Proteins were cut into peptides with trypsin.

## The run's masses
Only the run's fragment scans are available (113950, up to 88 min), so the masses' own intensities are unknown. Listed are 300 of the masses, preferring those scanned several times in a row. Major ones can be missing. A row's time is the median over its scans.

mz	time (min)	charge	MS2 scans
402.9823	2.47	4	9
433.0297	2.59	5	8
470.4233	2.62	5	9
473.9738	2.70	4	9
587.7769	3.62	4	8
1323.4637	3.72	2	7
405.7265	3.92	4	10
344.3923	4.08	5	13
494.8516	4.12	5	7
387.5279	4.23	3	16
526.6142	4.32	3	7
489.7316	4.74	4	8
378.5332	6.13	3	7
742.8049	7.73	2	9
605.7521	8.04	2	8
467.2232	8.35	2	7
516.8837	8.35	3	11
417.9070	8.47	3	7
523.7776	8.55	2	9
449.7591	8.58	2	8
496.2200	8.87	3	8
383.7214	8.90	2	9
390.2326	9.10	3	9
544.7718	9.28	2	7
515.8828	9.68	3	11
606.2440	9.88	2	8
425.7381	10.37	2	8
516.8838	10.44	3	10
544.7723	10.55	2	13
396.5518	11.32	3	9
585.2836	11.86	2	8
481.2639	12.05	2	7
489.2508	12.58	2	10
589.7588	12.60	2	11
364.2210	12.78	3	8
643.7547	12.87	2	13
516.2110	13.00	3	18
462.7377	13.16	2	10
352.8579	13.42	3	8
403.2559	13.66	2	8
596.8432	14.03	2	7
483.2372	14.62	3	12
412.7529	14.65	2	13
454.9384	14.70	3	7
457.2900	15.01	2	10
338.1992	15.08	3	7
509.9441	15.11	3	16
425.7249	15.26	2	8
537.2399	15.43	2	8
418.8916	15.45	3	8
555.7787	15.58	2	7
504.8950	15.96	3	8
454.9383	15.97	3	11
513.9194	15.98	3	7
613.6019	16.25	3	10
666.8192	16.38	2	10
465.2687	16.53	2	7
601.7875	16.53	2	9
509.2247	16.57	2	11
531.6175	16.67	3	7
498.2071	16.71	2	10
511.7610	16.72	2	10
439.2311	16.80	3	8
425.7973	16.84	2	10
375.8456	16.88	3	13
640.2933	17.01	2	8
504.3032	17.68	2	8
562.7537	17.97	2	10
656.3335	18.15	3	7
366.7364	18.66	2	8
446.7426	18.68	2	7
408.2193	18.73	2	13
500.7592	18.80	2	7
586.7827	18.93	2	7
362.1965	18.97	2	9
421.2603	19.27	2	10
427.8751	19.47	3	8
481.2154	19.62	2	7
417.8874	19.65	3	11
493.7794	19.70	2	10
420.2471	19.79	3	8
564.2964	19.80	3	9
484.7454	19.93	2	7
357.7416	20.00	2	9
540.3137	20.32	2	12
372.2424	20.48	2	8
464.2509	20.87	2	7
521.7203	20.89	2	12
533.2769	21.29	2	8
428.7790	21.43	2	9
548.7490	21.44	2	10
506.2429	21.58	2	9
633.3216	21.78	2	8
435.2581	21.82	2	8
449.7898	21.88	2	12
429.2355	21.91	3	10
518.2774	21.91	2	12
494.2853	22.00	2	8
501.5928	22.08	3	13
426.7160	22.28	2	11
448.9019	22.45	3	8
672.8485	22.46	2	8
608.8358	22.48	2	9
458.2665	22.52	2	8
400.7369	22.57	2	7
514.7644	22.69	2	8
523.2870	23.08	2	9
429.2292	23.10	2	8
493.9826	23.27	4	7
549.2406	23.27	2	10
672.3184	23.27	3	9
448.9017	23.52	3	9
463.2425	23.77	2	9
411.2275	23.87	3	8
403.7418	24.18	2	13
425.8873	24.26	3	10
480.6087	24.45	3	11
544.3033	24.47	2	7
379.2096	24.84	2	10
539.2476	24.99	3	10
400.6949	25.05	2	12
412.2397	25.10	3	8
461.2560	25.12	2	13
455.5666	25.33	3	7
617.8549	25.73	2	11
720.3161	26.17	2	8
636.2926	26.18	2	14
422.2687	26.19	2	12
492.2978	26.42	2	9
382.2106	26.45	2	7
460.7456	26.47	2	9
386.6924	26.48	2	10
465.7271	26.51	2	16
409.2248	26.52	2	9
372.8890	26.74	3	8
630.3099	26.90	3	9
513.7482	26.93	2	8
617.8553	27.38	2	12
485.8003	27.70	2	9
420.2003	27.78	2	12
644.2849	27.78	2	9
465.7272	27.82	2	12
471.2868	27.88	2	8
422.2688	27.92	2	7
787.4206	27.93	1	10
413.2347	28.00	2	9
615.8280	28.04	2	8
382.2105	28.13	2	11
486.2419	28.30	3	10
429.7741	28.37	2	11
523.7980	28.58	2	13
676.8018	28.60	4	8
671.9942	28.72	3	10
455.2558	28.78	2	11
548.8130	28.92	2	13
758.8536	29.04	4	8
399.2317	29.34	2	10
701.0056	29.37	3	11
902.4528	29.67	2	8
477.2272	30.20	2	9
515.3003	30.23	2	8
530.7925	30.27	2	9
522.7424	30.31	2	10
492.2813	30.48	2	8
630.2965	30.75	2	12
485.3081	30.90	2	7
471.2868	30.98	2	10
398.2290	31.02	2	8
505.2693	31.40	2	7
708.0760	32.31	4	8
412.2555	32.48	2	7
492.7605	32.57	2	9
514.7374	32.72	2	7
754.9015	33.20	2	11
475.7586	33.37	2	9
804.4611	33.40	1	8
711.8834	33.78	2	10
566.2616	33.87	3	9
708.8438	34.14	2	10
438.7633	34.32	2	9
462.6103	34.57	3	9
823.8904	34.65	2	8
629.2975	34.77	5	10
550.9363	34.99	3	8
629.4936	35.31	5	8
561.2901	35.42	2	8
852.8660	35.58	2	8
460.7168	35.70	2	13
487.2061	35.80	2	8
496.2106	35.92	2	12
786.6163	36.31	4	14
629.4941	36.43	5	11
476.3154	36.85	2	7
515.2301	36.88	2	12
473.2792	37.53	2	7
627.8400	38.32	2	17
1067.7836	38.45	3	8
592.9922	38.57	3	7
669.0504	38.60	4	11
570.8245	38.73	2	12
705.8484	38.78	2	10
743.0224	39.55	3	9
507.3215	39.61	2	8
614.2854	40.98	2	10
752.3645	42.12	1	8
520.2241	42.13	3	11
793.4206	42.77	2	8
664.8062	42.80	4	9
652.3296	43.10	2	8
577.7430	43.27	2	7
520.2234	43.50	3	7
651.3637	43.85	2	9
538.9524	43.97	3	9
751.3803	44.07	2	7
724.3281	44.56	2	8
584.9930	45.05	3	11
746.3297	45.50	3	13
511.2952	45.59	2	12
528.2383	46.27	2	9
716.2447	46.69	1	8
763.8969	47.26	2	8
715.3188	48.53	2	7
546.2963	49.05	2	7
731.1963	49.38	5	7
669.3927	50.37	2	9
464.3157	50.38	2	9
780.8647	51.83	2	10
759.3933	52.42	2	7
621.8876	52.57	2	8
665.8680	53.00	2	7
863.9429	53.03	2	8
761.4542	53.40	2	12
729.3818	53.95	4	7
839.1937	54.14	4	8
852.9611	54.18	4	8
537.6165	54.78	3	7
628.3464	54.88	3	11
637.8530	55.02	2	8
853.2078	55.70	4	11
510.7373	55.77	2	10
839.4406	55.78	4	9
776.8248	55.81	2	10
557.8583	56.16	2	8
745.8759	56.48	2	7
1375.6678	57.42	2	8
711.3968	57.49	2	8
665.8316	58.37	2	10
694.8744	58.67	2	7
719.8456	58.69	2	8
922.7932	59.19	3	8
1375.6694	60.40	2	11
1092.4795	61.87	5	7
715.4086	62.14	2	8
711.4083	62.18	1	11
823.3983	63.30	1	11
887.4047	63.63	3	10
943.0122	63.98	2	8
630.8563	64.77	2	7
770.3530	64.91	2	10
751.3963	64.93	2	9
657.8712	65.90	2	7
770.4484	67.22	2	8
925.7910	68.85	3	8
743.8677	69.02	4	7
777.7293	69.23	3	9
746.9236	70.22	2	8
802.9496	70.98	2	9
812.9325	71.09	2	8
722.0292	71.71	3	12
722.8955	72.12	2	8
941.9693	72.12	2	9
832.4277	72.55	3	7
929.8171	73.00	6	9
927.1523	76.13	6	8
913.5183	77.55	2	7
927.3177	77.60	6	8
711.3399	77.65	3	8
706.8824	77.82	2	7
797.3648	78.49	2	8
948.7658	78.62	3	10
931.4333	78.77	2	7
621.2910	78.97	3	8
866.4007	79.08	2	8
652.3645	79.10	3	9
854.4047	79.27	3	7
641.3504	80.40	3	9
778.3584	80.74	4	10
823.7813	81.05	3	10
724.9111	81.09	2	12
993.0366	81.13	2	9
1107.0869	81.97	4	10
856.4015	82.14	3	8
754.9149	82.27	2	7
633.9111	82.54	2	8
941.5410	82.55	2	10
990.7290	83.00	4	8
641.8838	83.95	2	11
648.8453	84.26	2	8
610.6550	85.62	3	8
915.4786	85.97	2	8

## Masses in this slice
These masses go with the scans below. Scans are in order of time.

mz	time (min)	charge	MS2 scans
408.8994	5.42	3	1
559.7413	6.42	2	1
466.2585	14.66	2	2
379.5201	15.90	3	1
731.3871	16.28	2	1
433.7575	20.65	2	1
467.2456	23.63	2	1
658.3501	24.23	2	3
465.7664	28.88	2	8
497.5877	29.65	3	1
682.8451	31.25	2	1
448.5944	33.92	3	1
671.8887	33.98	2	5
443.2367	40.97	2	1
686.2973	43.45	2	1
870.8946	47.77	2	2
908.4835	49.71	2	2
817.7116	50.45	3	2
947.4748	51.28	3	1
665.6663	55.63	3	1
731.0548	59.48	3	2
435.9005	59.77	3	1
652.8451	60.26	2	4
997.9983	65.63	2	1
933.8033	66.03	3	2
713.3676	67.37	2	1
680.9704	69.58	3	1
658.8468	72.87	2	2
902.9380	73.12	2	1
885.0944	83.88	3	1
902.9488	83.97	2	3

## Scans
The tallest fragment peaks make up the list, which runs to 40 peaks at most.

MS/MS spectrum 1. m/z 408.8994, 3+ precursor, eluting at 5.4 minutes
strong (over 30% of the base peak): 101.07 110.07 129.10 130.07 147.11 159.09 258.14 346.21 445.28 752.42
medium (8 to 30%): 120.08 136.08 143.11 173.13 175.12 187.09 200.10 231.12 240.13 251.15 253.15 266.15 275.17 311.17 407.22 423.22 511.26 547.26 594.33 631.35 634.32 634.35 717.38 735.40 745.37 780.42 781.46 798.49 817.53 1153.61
Peak assignments:
ion	m/z
y1	147.11
y2	275.17
y3	346.21
y4	445.28
y5	631.35
b5	594.33
b6	780.42
y2-NH3	258.14
a6	752.42
int. AQ	200.10
int. HI	251.15
immonium H	110.07
immonium W	159.09
Proposed sequence: KHINTWVAQK
Certainty: 99%

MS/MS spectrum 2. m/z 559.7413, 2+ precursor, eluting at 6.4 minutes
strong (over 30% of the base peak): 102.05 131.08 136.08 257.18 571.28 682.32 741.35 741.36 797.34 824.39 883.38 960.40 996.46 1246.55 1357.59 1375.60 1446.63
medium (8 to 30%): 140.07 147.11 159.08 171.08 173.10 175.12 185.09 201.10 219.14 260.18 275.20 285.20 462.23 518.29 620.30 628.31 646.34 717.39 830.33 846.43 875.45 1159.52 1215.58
Peak assignments:
ion	m/z
y1	175.12
y4	462.23
y6	682.32
y7	797.34
y8	960.40
b2	159.08
a2	131.08
immonium E	102.05
immonium Y	136.08
Proposed sequence: SAYDGYEASR
Certainty: 99%

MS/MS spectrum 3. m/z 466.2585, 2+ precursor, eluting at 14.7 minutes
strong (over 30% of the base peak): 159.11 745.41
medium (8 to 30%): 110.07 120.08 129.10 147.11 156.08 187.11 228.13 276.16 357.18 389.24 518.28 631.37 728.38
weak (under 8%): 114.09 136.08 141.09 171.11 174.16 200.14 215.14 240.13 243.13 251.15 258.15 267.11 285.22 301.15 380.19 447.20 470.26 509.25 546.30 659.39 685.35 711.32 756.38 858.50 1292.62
Peak assignments:
ion	m/z
y1	147.11
y2	276.16
y3	389.24
y4	518.28
y5	631.37
y6	745.41
b2	187.11
b3	301.15
y1-H2O	129.10
y2-H2O	258.15
y6-NH3	728.38
a2	159.11
int. NL-CO	200.14
int. LE-CO	215.14
int. NL	228.13
int. LE	243.13
int. NLE	357.18
int. NLEI	470.26
Proposed sequence: SVNLEIEK
Certainty: 99%

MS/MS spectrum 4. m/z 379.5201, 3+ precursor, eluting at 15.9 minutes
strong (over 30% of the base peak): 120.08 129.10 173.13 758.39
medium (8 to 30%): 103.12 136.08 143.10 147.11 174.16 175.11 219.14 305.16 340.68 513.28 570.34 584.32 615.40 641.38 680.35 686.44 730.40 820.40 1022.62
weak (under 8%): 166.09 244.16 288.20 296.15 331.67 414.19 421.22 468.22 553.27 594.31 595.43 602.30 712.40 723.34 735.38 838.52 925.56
Peak assignments:
ion	m/z
y1	147.11
y4	594.31
y5	723.34
y6	820.40
y7++	468.22
y1-H2O	129.10
a2	173.13
immonium F	120.08
immonium Y	136.08
Proposed sequence: SIDPEHFYK via the M+1 peak
Certainty: 90%

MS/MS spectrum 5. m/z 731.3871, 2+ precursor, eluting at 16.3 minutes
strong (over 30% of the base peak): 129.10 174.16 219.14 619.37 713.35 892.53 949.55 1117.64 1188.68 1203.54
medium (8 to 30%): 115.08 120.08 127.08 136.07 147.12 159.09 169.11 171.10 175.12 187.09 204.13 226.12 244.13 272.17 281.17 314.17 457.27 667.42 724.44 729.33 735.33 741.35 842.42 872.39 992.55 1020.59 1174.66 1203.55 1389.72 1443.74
Peak assignments:
ion	m/z
y1	175.12
y2	272.17
y5	619.37
b3	244.13
b7	729.33
b8	842.42
b3-H2O	226.12
immonium F	120.08
Proposed sequence: VSGFNSHIPHIPR via the M+1 peak
Certainty: 35%

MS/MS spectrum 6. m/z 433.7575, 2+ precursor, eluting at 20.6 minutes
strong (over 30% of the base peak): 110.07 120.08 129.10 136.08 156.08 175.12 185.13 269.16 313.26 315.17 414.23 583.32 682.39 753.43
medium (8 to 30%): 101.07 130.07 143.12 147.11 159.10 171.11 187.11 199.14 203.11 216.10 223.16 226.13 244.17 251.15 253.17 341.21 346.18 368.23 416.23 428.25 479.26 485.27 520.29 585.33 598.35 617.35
Peak assignments:
ion	m/z
y2	269.16
y3	368.23
y5	583.32
y6	682.39
y7	753.43
b2	185.13
b6	598.35
y2-H2O	251.15
y4-NH3	479.26
int. VSQ	315.17
int. VSQV	414.23
int. SQVI	428.25
immonium Q	101.07
immonium H	110.07
Proposed sequence: LAVSQVIH
Certainty: 99%

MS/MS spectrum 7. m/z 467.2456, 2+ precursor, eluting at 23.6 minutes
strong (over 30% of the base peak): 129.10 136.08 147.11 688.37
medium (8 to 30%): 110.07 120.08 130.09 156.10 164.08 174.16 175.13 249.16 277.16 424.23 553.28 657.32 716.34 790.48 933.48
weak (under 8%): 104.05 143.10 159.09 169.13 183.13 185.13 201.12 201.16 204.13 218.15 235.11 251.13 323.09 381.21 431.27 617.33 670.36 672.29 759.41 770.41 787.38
Peak assignments:
ion	m/z
y1	147.11
y2	218.15
y3	381.21
b4	553.28
b5	716.34
b6	787.38
y1-H2O	129.10
y1-NH3	130.09
y2-NH3	201.12
precursor	933.48
immonium F	120.08
Proposed sequence: KNYFYAK
Certainty: 85%

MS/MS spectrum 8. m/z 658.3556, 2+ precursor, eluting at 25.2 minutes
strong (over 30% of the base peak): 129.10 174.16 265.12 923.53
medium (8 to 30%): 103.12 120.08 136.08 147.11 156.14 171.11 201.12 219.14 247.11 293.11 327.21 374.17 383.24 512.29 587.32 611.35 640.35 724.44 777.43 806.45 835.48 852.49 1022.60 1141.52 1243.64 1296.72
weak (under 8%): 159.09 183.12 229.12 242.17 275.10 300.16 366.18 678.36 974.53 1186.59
Peak assignments:
ion	m/z
y3	383.24
y4	512.29
y5	611.35
y6	724.44
y7	852.49
y8	923.53
y9	1022.60
b2	293.11
y1-H2O	129.10
y7-NH3	835.48
b2-H2O	275.10
b3-H2O	374.17
a2	265.12
int. VEH	366.18
immonium Y	136.08
Proposed sequence: EYVAQLVEHVK via the M+1 peak
Certainty: 99%

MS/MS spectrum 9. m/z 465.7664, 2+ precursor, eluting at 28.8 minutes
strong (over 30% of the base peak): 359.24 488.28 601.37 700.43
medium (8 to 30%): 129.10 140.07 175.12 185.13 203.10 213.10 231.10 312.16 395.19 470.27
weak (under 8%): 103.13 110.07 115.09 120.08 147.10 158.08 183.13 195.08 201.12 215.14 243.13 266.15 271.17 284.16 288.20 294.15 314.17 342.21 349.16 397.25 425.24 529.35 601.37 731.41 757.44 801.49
Peak assignments:
ion	m/z
y1	175.12
y2	288.20
y3	359.24
y4	488.28
y5	601.37
y6	700.43
y7	801.49
b2	231.10
y2-NH3	271.17
y3-NH3	342.21
y4-H2O	470.27
b3-H2O	312.16
b4-H2O	425.24
a2	203.10
int. AL	185.13
int. IE	243.13
int. IEA	314.17
Proposed sequence: ETVIEALR
Certainty: 99%

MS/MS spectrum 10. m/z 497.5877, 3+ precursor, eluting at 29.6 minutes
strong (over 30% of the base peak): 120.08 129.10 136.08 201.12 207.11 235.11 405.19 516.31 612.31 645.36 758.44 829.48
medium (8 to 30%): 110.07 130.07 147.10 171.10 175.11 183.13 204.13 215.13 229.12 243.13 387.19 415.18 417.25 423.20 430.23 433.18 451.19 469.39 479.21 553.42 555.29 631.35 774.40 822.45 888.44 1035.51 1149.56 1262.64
Peak assignments:
ion	m/z
y2	204.13
y4	430.23
y7	774.40
y8	888.44
y9	1035.51
y10	1149.56
y11	1262.64
b2	229.12
a2	201.12
immonium F	120.08
Proposed sequence: DLLNFNTDKPEGK
Certainty: 99%

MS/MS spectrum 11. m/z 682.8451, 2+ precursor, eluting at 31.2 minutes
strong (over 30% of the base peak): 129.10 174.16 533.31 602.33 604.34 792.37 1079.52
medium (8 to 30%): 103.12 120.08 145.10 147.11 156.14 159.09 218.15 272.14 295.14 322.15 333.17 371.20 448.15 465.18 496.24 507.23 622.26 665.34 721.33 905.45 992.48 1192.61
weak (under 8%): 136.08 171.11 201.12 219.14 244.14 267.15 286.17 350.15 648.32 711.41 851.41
Peak assignments:
ion	m/z
y5	507.23
y6	622.26
y7	721.33
y8	792.37
y9	905.45
y10	992.48
y11	1079.52
y12	1192.61
y2-H2O	244.14
a2	145.10
Proposed sequence: TALSSLAVDGGMSR
Certainty: 99%

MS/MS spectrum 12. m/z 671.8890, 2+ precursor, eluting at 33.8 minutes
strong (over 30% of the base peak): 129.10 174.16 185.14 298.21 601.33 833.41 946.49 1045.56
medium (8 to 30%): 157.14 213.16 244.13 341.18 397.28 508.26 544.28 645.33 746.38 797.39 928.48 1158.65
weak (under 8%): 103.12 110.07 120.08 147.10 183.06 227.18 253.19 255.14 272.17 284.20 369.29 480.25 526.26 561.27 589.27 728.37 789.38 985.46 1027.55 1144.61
Peak assignments:
ion	m/z
y2	272.17
y5	544.28
y6	645.33
y7	746.38
y8	833.41
y9	946.49
y10	1045.56
y11	1158.65
b3	298.21
b4	397.28
y2-NH3	255.14
y7-H2O	728.37
y9-H2O	928.48
y10-H2O	1027.55
a2	157.14
a4	369.29
int. IV	213.16
int. LI	227.18
Proposed sequence: ALIVLSTTGNTPR
Certainty: 99%

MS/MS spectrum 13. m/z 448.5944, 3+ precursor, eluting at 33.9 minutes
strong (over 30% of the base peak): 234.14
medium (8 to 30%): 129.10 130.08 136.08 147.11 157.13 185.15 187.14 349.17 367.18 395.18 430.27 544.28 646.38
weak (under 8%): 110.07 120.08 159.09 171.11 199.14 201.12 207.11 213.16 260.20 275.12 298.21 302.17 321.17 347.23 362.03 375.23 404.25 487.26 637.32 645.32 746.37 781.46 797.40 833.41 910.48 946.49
Peak assignments:
ion	m/z
y4	487.26
y5	544.28
y7	746.37
y8	833.41
y9	946.49
b3	298.21
a2	157.13
Proposed sequence: ALIVLSTTGNTPR via the M+1 peak
Certainty: 90%

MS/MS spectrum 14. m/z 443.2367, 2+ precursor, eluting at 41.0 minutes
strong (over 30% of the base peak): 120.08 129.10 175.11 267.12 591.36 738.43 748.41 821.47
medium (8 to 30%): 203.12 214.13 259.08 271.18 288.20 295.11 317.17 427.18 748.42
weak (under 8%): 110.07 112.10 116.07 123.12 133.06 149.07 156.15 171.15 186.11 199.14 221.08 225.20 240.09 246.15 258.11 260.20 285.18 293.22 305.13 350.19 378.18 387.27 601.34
Peak assignments:
ion	m/z
y2	288.20
y3	387.27
y5	591.36
y6	738.43
b2	295.11
y2-NH3	271.18
b3-CH4SO	378.18
a2	267.12
immonium F	120.08
Proposed sequence: M(ox)FFGVLR
Certainty: 95%

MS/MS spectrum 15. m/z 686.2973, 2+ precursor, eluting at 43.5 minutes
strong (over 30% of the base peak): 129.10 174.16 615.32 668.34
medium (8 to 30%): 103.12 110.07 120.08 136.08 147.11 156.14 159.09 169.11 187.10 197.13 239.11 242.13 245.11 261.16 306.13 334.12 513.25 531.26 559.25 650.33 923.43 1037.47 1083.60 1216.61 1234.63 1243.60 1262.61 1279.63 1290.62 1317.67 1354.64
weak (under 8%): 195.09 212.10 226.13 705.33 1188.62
Peak assignments:
ion	m/z
y2	261.16
y5	705.33
y7	923.43
y8	1037.47
b2	334.12
y4-NH3	559.25
a2	306.13
immonium F	120.08
immonium W	159.09
Proposed sequence: M(ox)WNAFEWENK via the M+1 peak
Certainty: 65%
Lower-ranked matches: MW(ox)NAFEWENK via the M+1 peak (10%)
Too few site-determining ions to place the modification firmly.

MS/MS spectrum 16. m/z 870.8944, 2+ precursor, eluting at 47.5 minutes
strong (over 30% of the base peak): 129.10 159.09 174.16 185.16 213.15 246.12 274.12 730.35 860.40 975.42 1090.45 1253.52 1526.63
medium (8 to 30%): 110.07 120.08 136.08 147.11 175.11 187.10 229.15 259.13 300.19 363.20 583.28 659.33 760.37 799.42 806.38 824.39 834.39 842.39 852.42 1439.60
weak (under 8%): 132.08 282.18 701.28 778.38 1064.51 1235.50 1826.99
Peak assignments:
ion	m/z
y8	975.42
y9	1090.45
y10	1253.52
y11	1439.60
y12	1526.63
b3	300.19
y10-H2O	1235.50
b3-H2O	282.18
b7-H2O	860.40
int. SW-CO	246.12
int. SW	274.12
immonium Y	136.08
immonium W	159.09
Proposed sequence: VLSWYDNEYGYSSR via the M+2 peak
Certainty: 90%

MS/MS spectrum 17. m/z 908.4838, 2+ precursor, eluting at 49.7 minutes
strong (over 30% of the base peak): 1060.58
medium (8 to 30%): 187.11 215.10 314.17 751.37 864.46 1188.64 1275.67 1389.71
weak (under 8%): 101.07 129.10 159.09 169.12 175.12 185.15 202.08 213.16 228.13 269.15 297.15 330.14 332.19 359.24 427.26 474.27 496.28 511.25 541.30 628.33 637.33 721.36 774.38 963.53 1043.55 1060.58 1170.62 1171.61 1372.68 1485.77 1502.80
Peak assignments:
ion	m/z
y1	175.12
y3	359.24
y4	474.27
y5	637.33
y6	751.37
y7	864.46
y8	963.53
y9	1060.58
y10	1188.64
y11	1275.67
y12	1389.71
y13	1502.80
b2	215.10
b3	314.17
b4	427.26
b5	541.30
b6	628.33
y9-NH3	1043.55
y10-H2O	1170.62
y10-NH3	1171.61
y12-NH3	1372.68
y13-NH3	1485.77
a2	187.11
int. NS	202.08
int. VL	213.16
int. LN	228.13
int. NSQ	330.14
immonium Q	101.07
Proposed sequence: DVVLNSQPVLNYDALR
Certainty: 99%

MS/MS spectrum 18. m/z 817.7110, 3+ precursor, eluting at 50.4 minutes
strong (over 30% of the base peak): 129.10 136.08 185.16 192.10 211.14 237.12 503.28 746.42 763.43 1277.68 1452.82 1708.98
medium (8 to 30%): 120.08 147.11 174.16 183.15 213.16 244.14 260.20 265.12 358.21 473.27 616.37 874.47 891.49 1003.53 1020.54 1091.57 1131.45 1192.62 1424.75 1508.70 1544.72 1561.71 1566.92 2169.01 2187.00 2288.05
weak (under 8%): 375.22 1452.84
Peak assignments:
ion	m/z
y2	260.20
y3	375.22
y5	503.28
y6	616.37
y7	763.43
y8	891.49
y9	1020.54
y10	1091.57
y11	1192.62
y19	2187.00
y20	2288.05
b2	265.12
b9	1131.45
y7-NH3	746.42
y8-NH3	874.47
y19-H2O	2169.01
a2	237.12
immonium F	120.08
immonium Y	136.08
Proposed sequence: YTDDESKYEQTAEQFLGADIK
Certainty: 99%

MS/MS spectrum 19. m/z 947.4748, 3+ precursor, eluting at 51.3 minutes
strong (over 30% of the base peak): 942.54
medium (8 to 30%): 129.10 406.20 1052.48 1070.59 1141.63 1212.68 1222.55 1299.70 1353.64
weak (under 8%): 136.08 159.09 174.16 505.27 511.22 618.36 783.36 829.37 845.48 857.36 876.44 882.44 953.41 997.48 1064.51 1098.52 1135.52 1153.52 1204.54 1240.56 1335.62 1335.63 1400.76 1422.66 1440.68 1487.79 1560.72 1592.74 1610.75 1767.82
Peak assignments:
ion	m/z
y4	406.20
y5	505.27
y6	618.36
y8	845.48
y9	942.54
y10	1070.59
y11	1141.63
y12	1212.68
y13	1299.70
y14	1400.76
y15	1487.79
b9	953.41
b10	1052.48
b11	1153.52
b12	1240.56
b13	1353.64
b14	1440.68
b11-H2O	1135.52
b12-H2O	1222.55
b13-H2O	1335.63
b14-H2O	1422.66
b16-H2O	1610.75
Proposed sequence: GTLEGHN(deam)GWVTSLSTSAAQPNLLVSGSR
Certainty: 85%

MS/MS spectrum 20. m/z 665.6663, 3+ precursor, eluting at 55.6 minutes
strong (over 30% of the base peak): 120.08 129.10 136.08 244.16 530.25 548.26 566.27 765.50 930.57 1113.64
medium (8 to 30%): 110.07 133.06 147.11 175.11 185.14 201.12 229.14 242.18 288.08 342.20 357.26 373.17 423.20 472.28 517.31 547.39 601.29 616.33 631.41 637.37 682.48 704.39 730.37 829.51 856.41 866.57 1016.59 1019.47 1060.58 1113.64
Peak assignments:
ion	m/z
y1	147.11
y4	472.28
y6	616.33
y7	730.37
b2	201.12
b7	856.41
b8	1019.47
y1-H2O	129.10
y2-H2O	242.18
immonium H	110.07
immonium F	120.08
immonium Y	136.08
Proposed sequence: SLEFHLEYVFNGSPDIK
Certainty: 90%

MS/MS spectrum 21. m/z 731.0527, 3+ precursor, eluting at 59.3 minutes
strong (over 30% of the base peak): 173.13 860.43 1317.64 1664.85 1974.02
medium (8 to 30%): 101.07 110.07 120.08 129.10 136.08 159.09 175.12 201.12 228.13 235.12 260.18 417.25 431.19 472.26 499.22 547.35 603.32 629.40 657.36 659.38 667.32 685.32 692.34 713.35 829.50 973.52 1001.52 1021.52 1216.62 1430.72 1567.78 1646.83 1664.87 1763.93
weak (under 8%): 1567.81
Peak assignments:
ion	m/z
y1	175.12
y3	417.25
y4	603.32
y6	860.43
y7	973.52
y10	1317.64
y11	1430.72
y12	1567.78
y13	1664.85
y14	1763.93
b2	201.12
y13-H2O	1646.83
y16-NH3	1974.02
b12-H2O++	657.36
a2	173.13
int. VQ	228.13
int. PH	235.12
int. PHLTNE	692.34
immonium Q	101.07
immonium H	110.07
Proposed sequence: TVQVVPHLTNEIQEWIER
Certainty: 99%

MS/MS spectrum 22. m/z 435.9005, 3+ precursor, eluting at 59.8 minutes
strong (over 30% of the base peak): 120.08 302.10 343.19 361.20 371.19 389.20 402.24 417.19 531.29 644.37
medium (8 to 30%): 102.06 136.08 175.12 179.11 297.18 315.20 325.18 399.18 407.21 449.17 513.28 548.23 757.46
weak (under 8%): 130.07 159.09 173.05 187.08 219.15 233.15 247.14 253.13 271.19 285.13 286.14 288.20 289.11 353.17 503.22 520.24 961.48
Peak assignments:
ion	m/z
y1	175.12
y2	288.20
y4	531.29
y5	644.37
y6	757.46
b2	173.05
b3	302.10
b5	548.23
y4-H2O	513.28
a5	520.24
immonium E	102.06
immonium F	120.08
Proposed sequence: DGEVFLLENLR via the M+1 peak
Certainty: 99%

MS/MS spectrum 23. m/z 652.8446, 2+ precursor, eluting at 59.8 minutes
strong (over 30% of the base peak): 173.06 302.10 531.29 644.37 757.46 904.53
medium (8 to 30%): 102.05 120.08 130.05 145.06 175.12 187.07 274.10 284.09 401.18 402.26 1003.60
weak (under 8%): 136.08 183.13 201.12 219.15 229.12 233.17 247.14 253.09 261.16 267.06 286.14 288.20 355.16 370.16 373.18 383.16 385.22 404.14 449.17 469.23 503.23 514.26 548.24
Peak assignments:
ion	m/z
y1	175.12
y2	288.20
y4	531.29
y5	644.37
y6	757.46
y7	904.53
y8	1003.60
b2	173.06
b3	302.10
b5	548.24
y3-NH3	385.22
y4-NH3	514.26
b3-H2O	284.09
b4-H2O	383.16
a2	145.06
a3	274.10
int. GE	187.07
int. EV-CO	201.12
int. VF-CO	219.15
int. EV	229.12
int. VF	247.14
immonium E	102.05
immonium F	120.08
Proposed sequence: DGEVFLLENLR
Certainty: 99%

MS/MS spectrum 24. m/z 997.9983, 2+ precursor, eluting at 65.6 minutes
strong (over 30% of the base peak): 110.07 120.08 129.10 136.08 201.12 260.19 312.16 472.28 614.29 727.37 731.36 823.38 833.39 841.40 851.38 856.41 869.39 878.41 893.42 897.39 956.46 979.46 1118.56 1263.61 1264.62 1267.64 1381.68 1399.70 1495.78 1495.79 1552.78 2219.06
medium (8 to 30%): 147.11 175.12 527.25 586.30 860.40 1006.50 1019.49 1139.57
The same neutral mass as scan 20, in a different charge state, but 10 min later. Shared peaks include that scan's b2, b7, b8, y1 and y4.
Peak assignments:
ion	m/z
y1	147.11
y2	260.19
y4	472.28
y10	1139.57
y12	1381.68
b2	201.12
b5	614.29
b6	727.37
b7	856.41
b8	1019.49
b9	1118.56
y8-NH3	860.40
b3-H2O	312.16
a5	586.30
immonium H	110.07
immonium F	120.08
immonium Y	136.08
Proposed sequence: SLEFHLEYVFNGSPDIK
Certainty: 99%

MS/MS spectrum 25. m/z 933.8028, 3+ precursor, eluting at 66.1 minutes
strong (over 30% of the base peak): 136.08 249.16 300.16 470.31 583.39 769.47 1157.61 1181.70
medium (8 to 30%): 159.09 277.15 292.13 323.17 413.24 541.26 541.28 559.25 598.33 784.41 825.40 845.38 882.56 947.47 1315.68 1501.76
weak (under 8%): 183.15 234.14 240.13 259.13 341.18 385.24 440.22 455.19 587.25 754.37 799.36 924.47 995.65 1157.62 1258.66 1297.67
Peak assignments:
ion	m/z
y2	234.14
y6	598.33
y7	784.41
y8	947.47
y10	1157.61
y11	1258.66
y12	1315.68
y13	1501.76
b2	277.15
b3	440.22
b6	845.38
y12-H2O	1297.67
a2	249.16
int. PAA	240.13
int. PAAT	341.18
int. YYQ	455.19
int. PLYWGH	754.37
immonium Y	136.08
immonium W	159.09
Proposed sequence: LYYQYNPAATIWGTPLYWGHAVSK
Certainty: 90%

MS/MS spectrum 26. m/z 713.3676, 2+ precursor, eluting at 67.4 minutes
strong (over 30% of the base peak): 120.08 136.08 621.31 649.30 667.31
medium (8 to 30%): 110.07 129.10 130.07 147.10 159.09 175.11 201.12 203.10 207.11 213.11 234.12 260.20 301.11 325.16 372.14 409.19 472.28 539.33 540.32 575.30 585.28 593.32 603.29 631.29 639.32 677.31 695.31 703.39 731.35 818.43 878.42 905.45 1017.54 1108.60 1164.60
Peak assignments:
ion	m/z
y8	818.43
y10	1017.54
y11	1164.60
b3	409.19
a2	234.12
immonium F	120.08
Proposed sequence: NFFAQAEALMVGK
Certainty: 40%

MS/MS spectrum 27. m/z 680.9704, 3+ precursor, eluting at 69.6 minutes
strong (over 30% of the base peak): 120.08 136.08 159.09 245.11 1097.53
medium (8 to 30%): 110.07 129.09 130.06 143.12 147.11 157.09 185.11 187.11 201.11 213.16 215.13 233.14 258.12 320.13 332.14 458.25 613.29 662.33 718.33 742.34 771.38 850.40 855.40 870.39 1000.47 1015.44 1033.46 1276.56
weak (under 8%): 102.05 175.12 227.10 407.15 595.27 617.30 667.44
Peak assignments:
ion	m/z
y2	245.11
y3	332.14
b7	613.29
b8	742.34
b9	870.39
b10	1033.46
b12	1276.56
y2-H2O	227.10
b10-H2O	1015.44
int. FGD	320.13
int. FGDS	407.15
immonium F	120.08
immonium Y	136.08
immonium W	159.09
Proposed sequence: SPGSQGVEQYWGIFGDSPE via the M+1 peak
Certainty: 90%

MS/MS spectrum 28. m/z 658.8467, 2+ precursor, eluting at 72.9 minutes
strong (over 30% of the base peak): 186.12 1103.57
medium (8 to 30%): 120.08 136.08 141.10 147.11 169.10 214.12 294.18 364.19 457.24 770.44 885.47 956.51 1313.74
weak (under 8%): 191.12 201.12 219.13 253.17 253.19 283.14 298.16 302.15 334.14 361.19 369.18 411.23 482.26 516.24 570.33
Peak assignments:
ion	m/z
y2	294.18
y3	457.24
y4	570.33
y6	770.44
y7	885.47
y8	956.51
y9	1103.57
b2	214.12
b3	361.19
a2	186.12
int. LS	201.12
int. FAD	334.14
int. SLY	364.19
immonium F	120.08
immonium Y	136.08
Proposed sequence: NVFADLSLYFK
Certainty: 99%

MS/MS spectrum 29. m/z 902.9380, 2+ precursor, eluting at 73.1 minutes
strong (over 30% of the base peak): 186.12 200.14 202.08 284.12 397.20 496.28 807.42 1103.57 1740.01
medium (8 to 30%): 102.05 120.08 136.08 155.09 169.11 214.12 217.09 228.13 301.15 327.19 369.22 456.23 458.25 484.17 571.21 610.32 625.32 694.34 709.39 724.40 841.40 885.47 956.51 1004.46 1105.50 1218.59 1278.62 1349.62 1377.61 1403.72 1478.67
Peak assignments:
ion	m/z
y7	841.40
y8	1004.46
y9	1105.50
y10	1218.59
y11	1349.62
y12	1478.67
b2	228.13
a2	200.14
immonium E	102.05
immonium Y	136.08
Proposed sequence: NLVEMLTYTYDSVEK
Certainty: 95%

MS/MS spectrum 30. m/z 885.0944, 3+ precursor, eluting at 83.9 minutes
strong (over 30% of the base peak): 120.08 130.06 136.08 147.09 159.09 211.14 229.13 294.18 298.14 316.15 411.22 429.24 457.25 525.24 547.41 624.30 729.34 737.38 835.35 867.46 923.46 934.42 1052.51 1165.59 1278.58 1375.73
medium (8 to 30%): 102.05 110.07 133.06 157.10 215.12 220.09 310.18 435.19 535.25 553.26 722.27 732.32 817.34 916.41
Peak assignments:
ion	m/z
y2	310.18
y4	553.26
y5	624.30
y6	737.38
y7	923.46
y8	1052.51
y9	1165.59
y11	1375.73
b7	722.27
b8	835.35
b9	934.42
b12	1278.58
y4-H2O	535.25
b8-H2O	817.34
b9-H2O	916.41
int. PL	211.14
int. VSE-H2O	298.14
int. VSE	316.15
immonium Y	136.08
immonium W	159.09
Proposed sequence: TTGAEM(ox)DLVSEQPLIEWLAENYK
Certainty: 99%

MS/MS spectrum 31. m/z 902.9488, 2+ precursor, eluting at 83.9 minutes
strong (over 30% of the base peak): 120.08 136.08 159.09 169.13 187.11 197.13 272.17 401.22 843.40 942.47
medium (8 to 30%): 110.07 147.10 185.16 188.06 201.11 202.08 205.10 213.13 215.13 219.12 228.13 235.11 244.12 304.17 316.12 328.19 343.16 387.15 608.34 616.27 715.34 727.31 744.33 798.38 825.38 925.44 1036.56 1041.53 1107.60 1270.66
Peak assignments:
ion	m/z
y1	205.10
y2	304.17
y3	401.22
b2	228.13
b3	343.16
b6	744.33
b7	843.40
b8	942.47
b9	1041.53
b6-NH3	727.31
b7-H2O	825.38
b8-NH3	925.44
immonium Y	136.08
Proposed sequence: VQDWTNVVVAYEPVW
Certainty: 99%

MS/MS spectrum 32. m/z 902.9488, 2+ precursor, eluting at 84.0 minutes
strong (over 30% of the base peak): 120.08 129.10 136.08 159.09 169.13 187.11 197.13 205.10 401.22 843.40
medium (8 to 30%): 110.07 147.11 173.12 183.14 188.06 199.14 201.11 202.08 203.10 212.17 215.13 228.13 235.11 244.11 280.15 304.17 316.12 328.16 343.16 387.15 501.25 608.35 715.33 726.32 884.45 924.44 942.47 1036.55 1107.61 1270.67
The same precursor as scan 31 and at about the same time. Shared peaks include that scan's b2, b3, b7, b8, y1, y2 and y3.
Peak assignments:
ion	m/z
y1	205.10
y2	304.17
y3	401.22
b2	228.13
b3	343.16
b7	843.40
b8	942.47
b6-H2O	726.32
b8-H2O	924.44
int. WTNV	501.25
immonium Y	136.08
Proposed sequence: VQDWTNVVVAYEPVW
Certainty: 99%

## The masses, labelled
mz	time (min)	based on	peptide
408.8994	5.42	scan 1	KHINTWVAQK
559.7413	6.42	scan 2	SAYDGYEASR
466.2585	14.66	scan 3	SVNLEIEK
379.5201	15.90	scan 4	SIDPEHFYK via the M+1 peak
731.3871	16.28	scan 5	VSGFNSHIPHIPR via the M+1 peak (only a guess)
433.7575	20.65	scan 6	LAVSQVIH
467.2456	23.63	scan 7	KNYFYAK
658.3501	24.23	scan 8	EYVAQLVEHVK via the M+1 peak
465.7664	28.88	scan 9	ETVIEALR
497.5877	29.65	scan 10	DLLNFNTDKPEGK
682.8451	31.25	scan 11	TALSSLAVDGGMSR
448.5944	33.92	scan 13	ALIVLSTTGNTPR via the M+1 peak
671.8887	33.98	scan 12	ALIVLSTTGNTPR
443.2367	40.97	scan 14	M(ox)FFGVLR
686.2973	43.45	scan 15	M(ox)WNAFEWENK via the M+1 peak (uncertain)
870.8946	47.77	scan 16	VLSWYDNEYGYSSR via the M+2 peak
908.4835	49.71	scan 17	DVVLNSQPVLNYDALR
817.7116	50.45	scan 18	YTDDESKYEQTAEQFLGADIK
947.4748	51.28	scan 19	GTLEGHN(deam)GWVTSLSTSAAQPNLLVSGSR
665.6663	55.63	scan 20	SLEFHLEYVFNGSPDIK
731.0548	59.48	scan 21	TVQVVPHLTNEIQEWIER
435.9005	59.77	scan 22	DGEVFLLENLR via the M+1 peak
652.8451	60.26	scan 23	DGEVFLLENLR
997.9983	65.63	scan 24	SLEFHLEYVFNGSPDIK
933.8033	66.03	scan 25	LYYQYNPAATIWGTPLYWGHAVSK
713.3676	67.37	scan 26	NFFAQAEALMVGK (only a guess)
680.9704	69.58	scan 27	SPGSQGVEQYWGIFGDSPE via the M+1 peak
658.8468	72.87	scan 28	NVFADLSLYFK
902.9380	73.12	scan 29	NLVEMLTYTYDSVEK
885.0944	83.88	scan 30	TTGAEM(ox)DLVSEQPLIEWLAENYK
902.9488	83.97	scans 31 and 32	VQDWTNVVVAYEPVW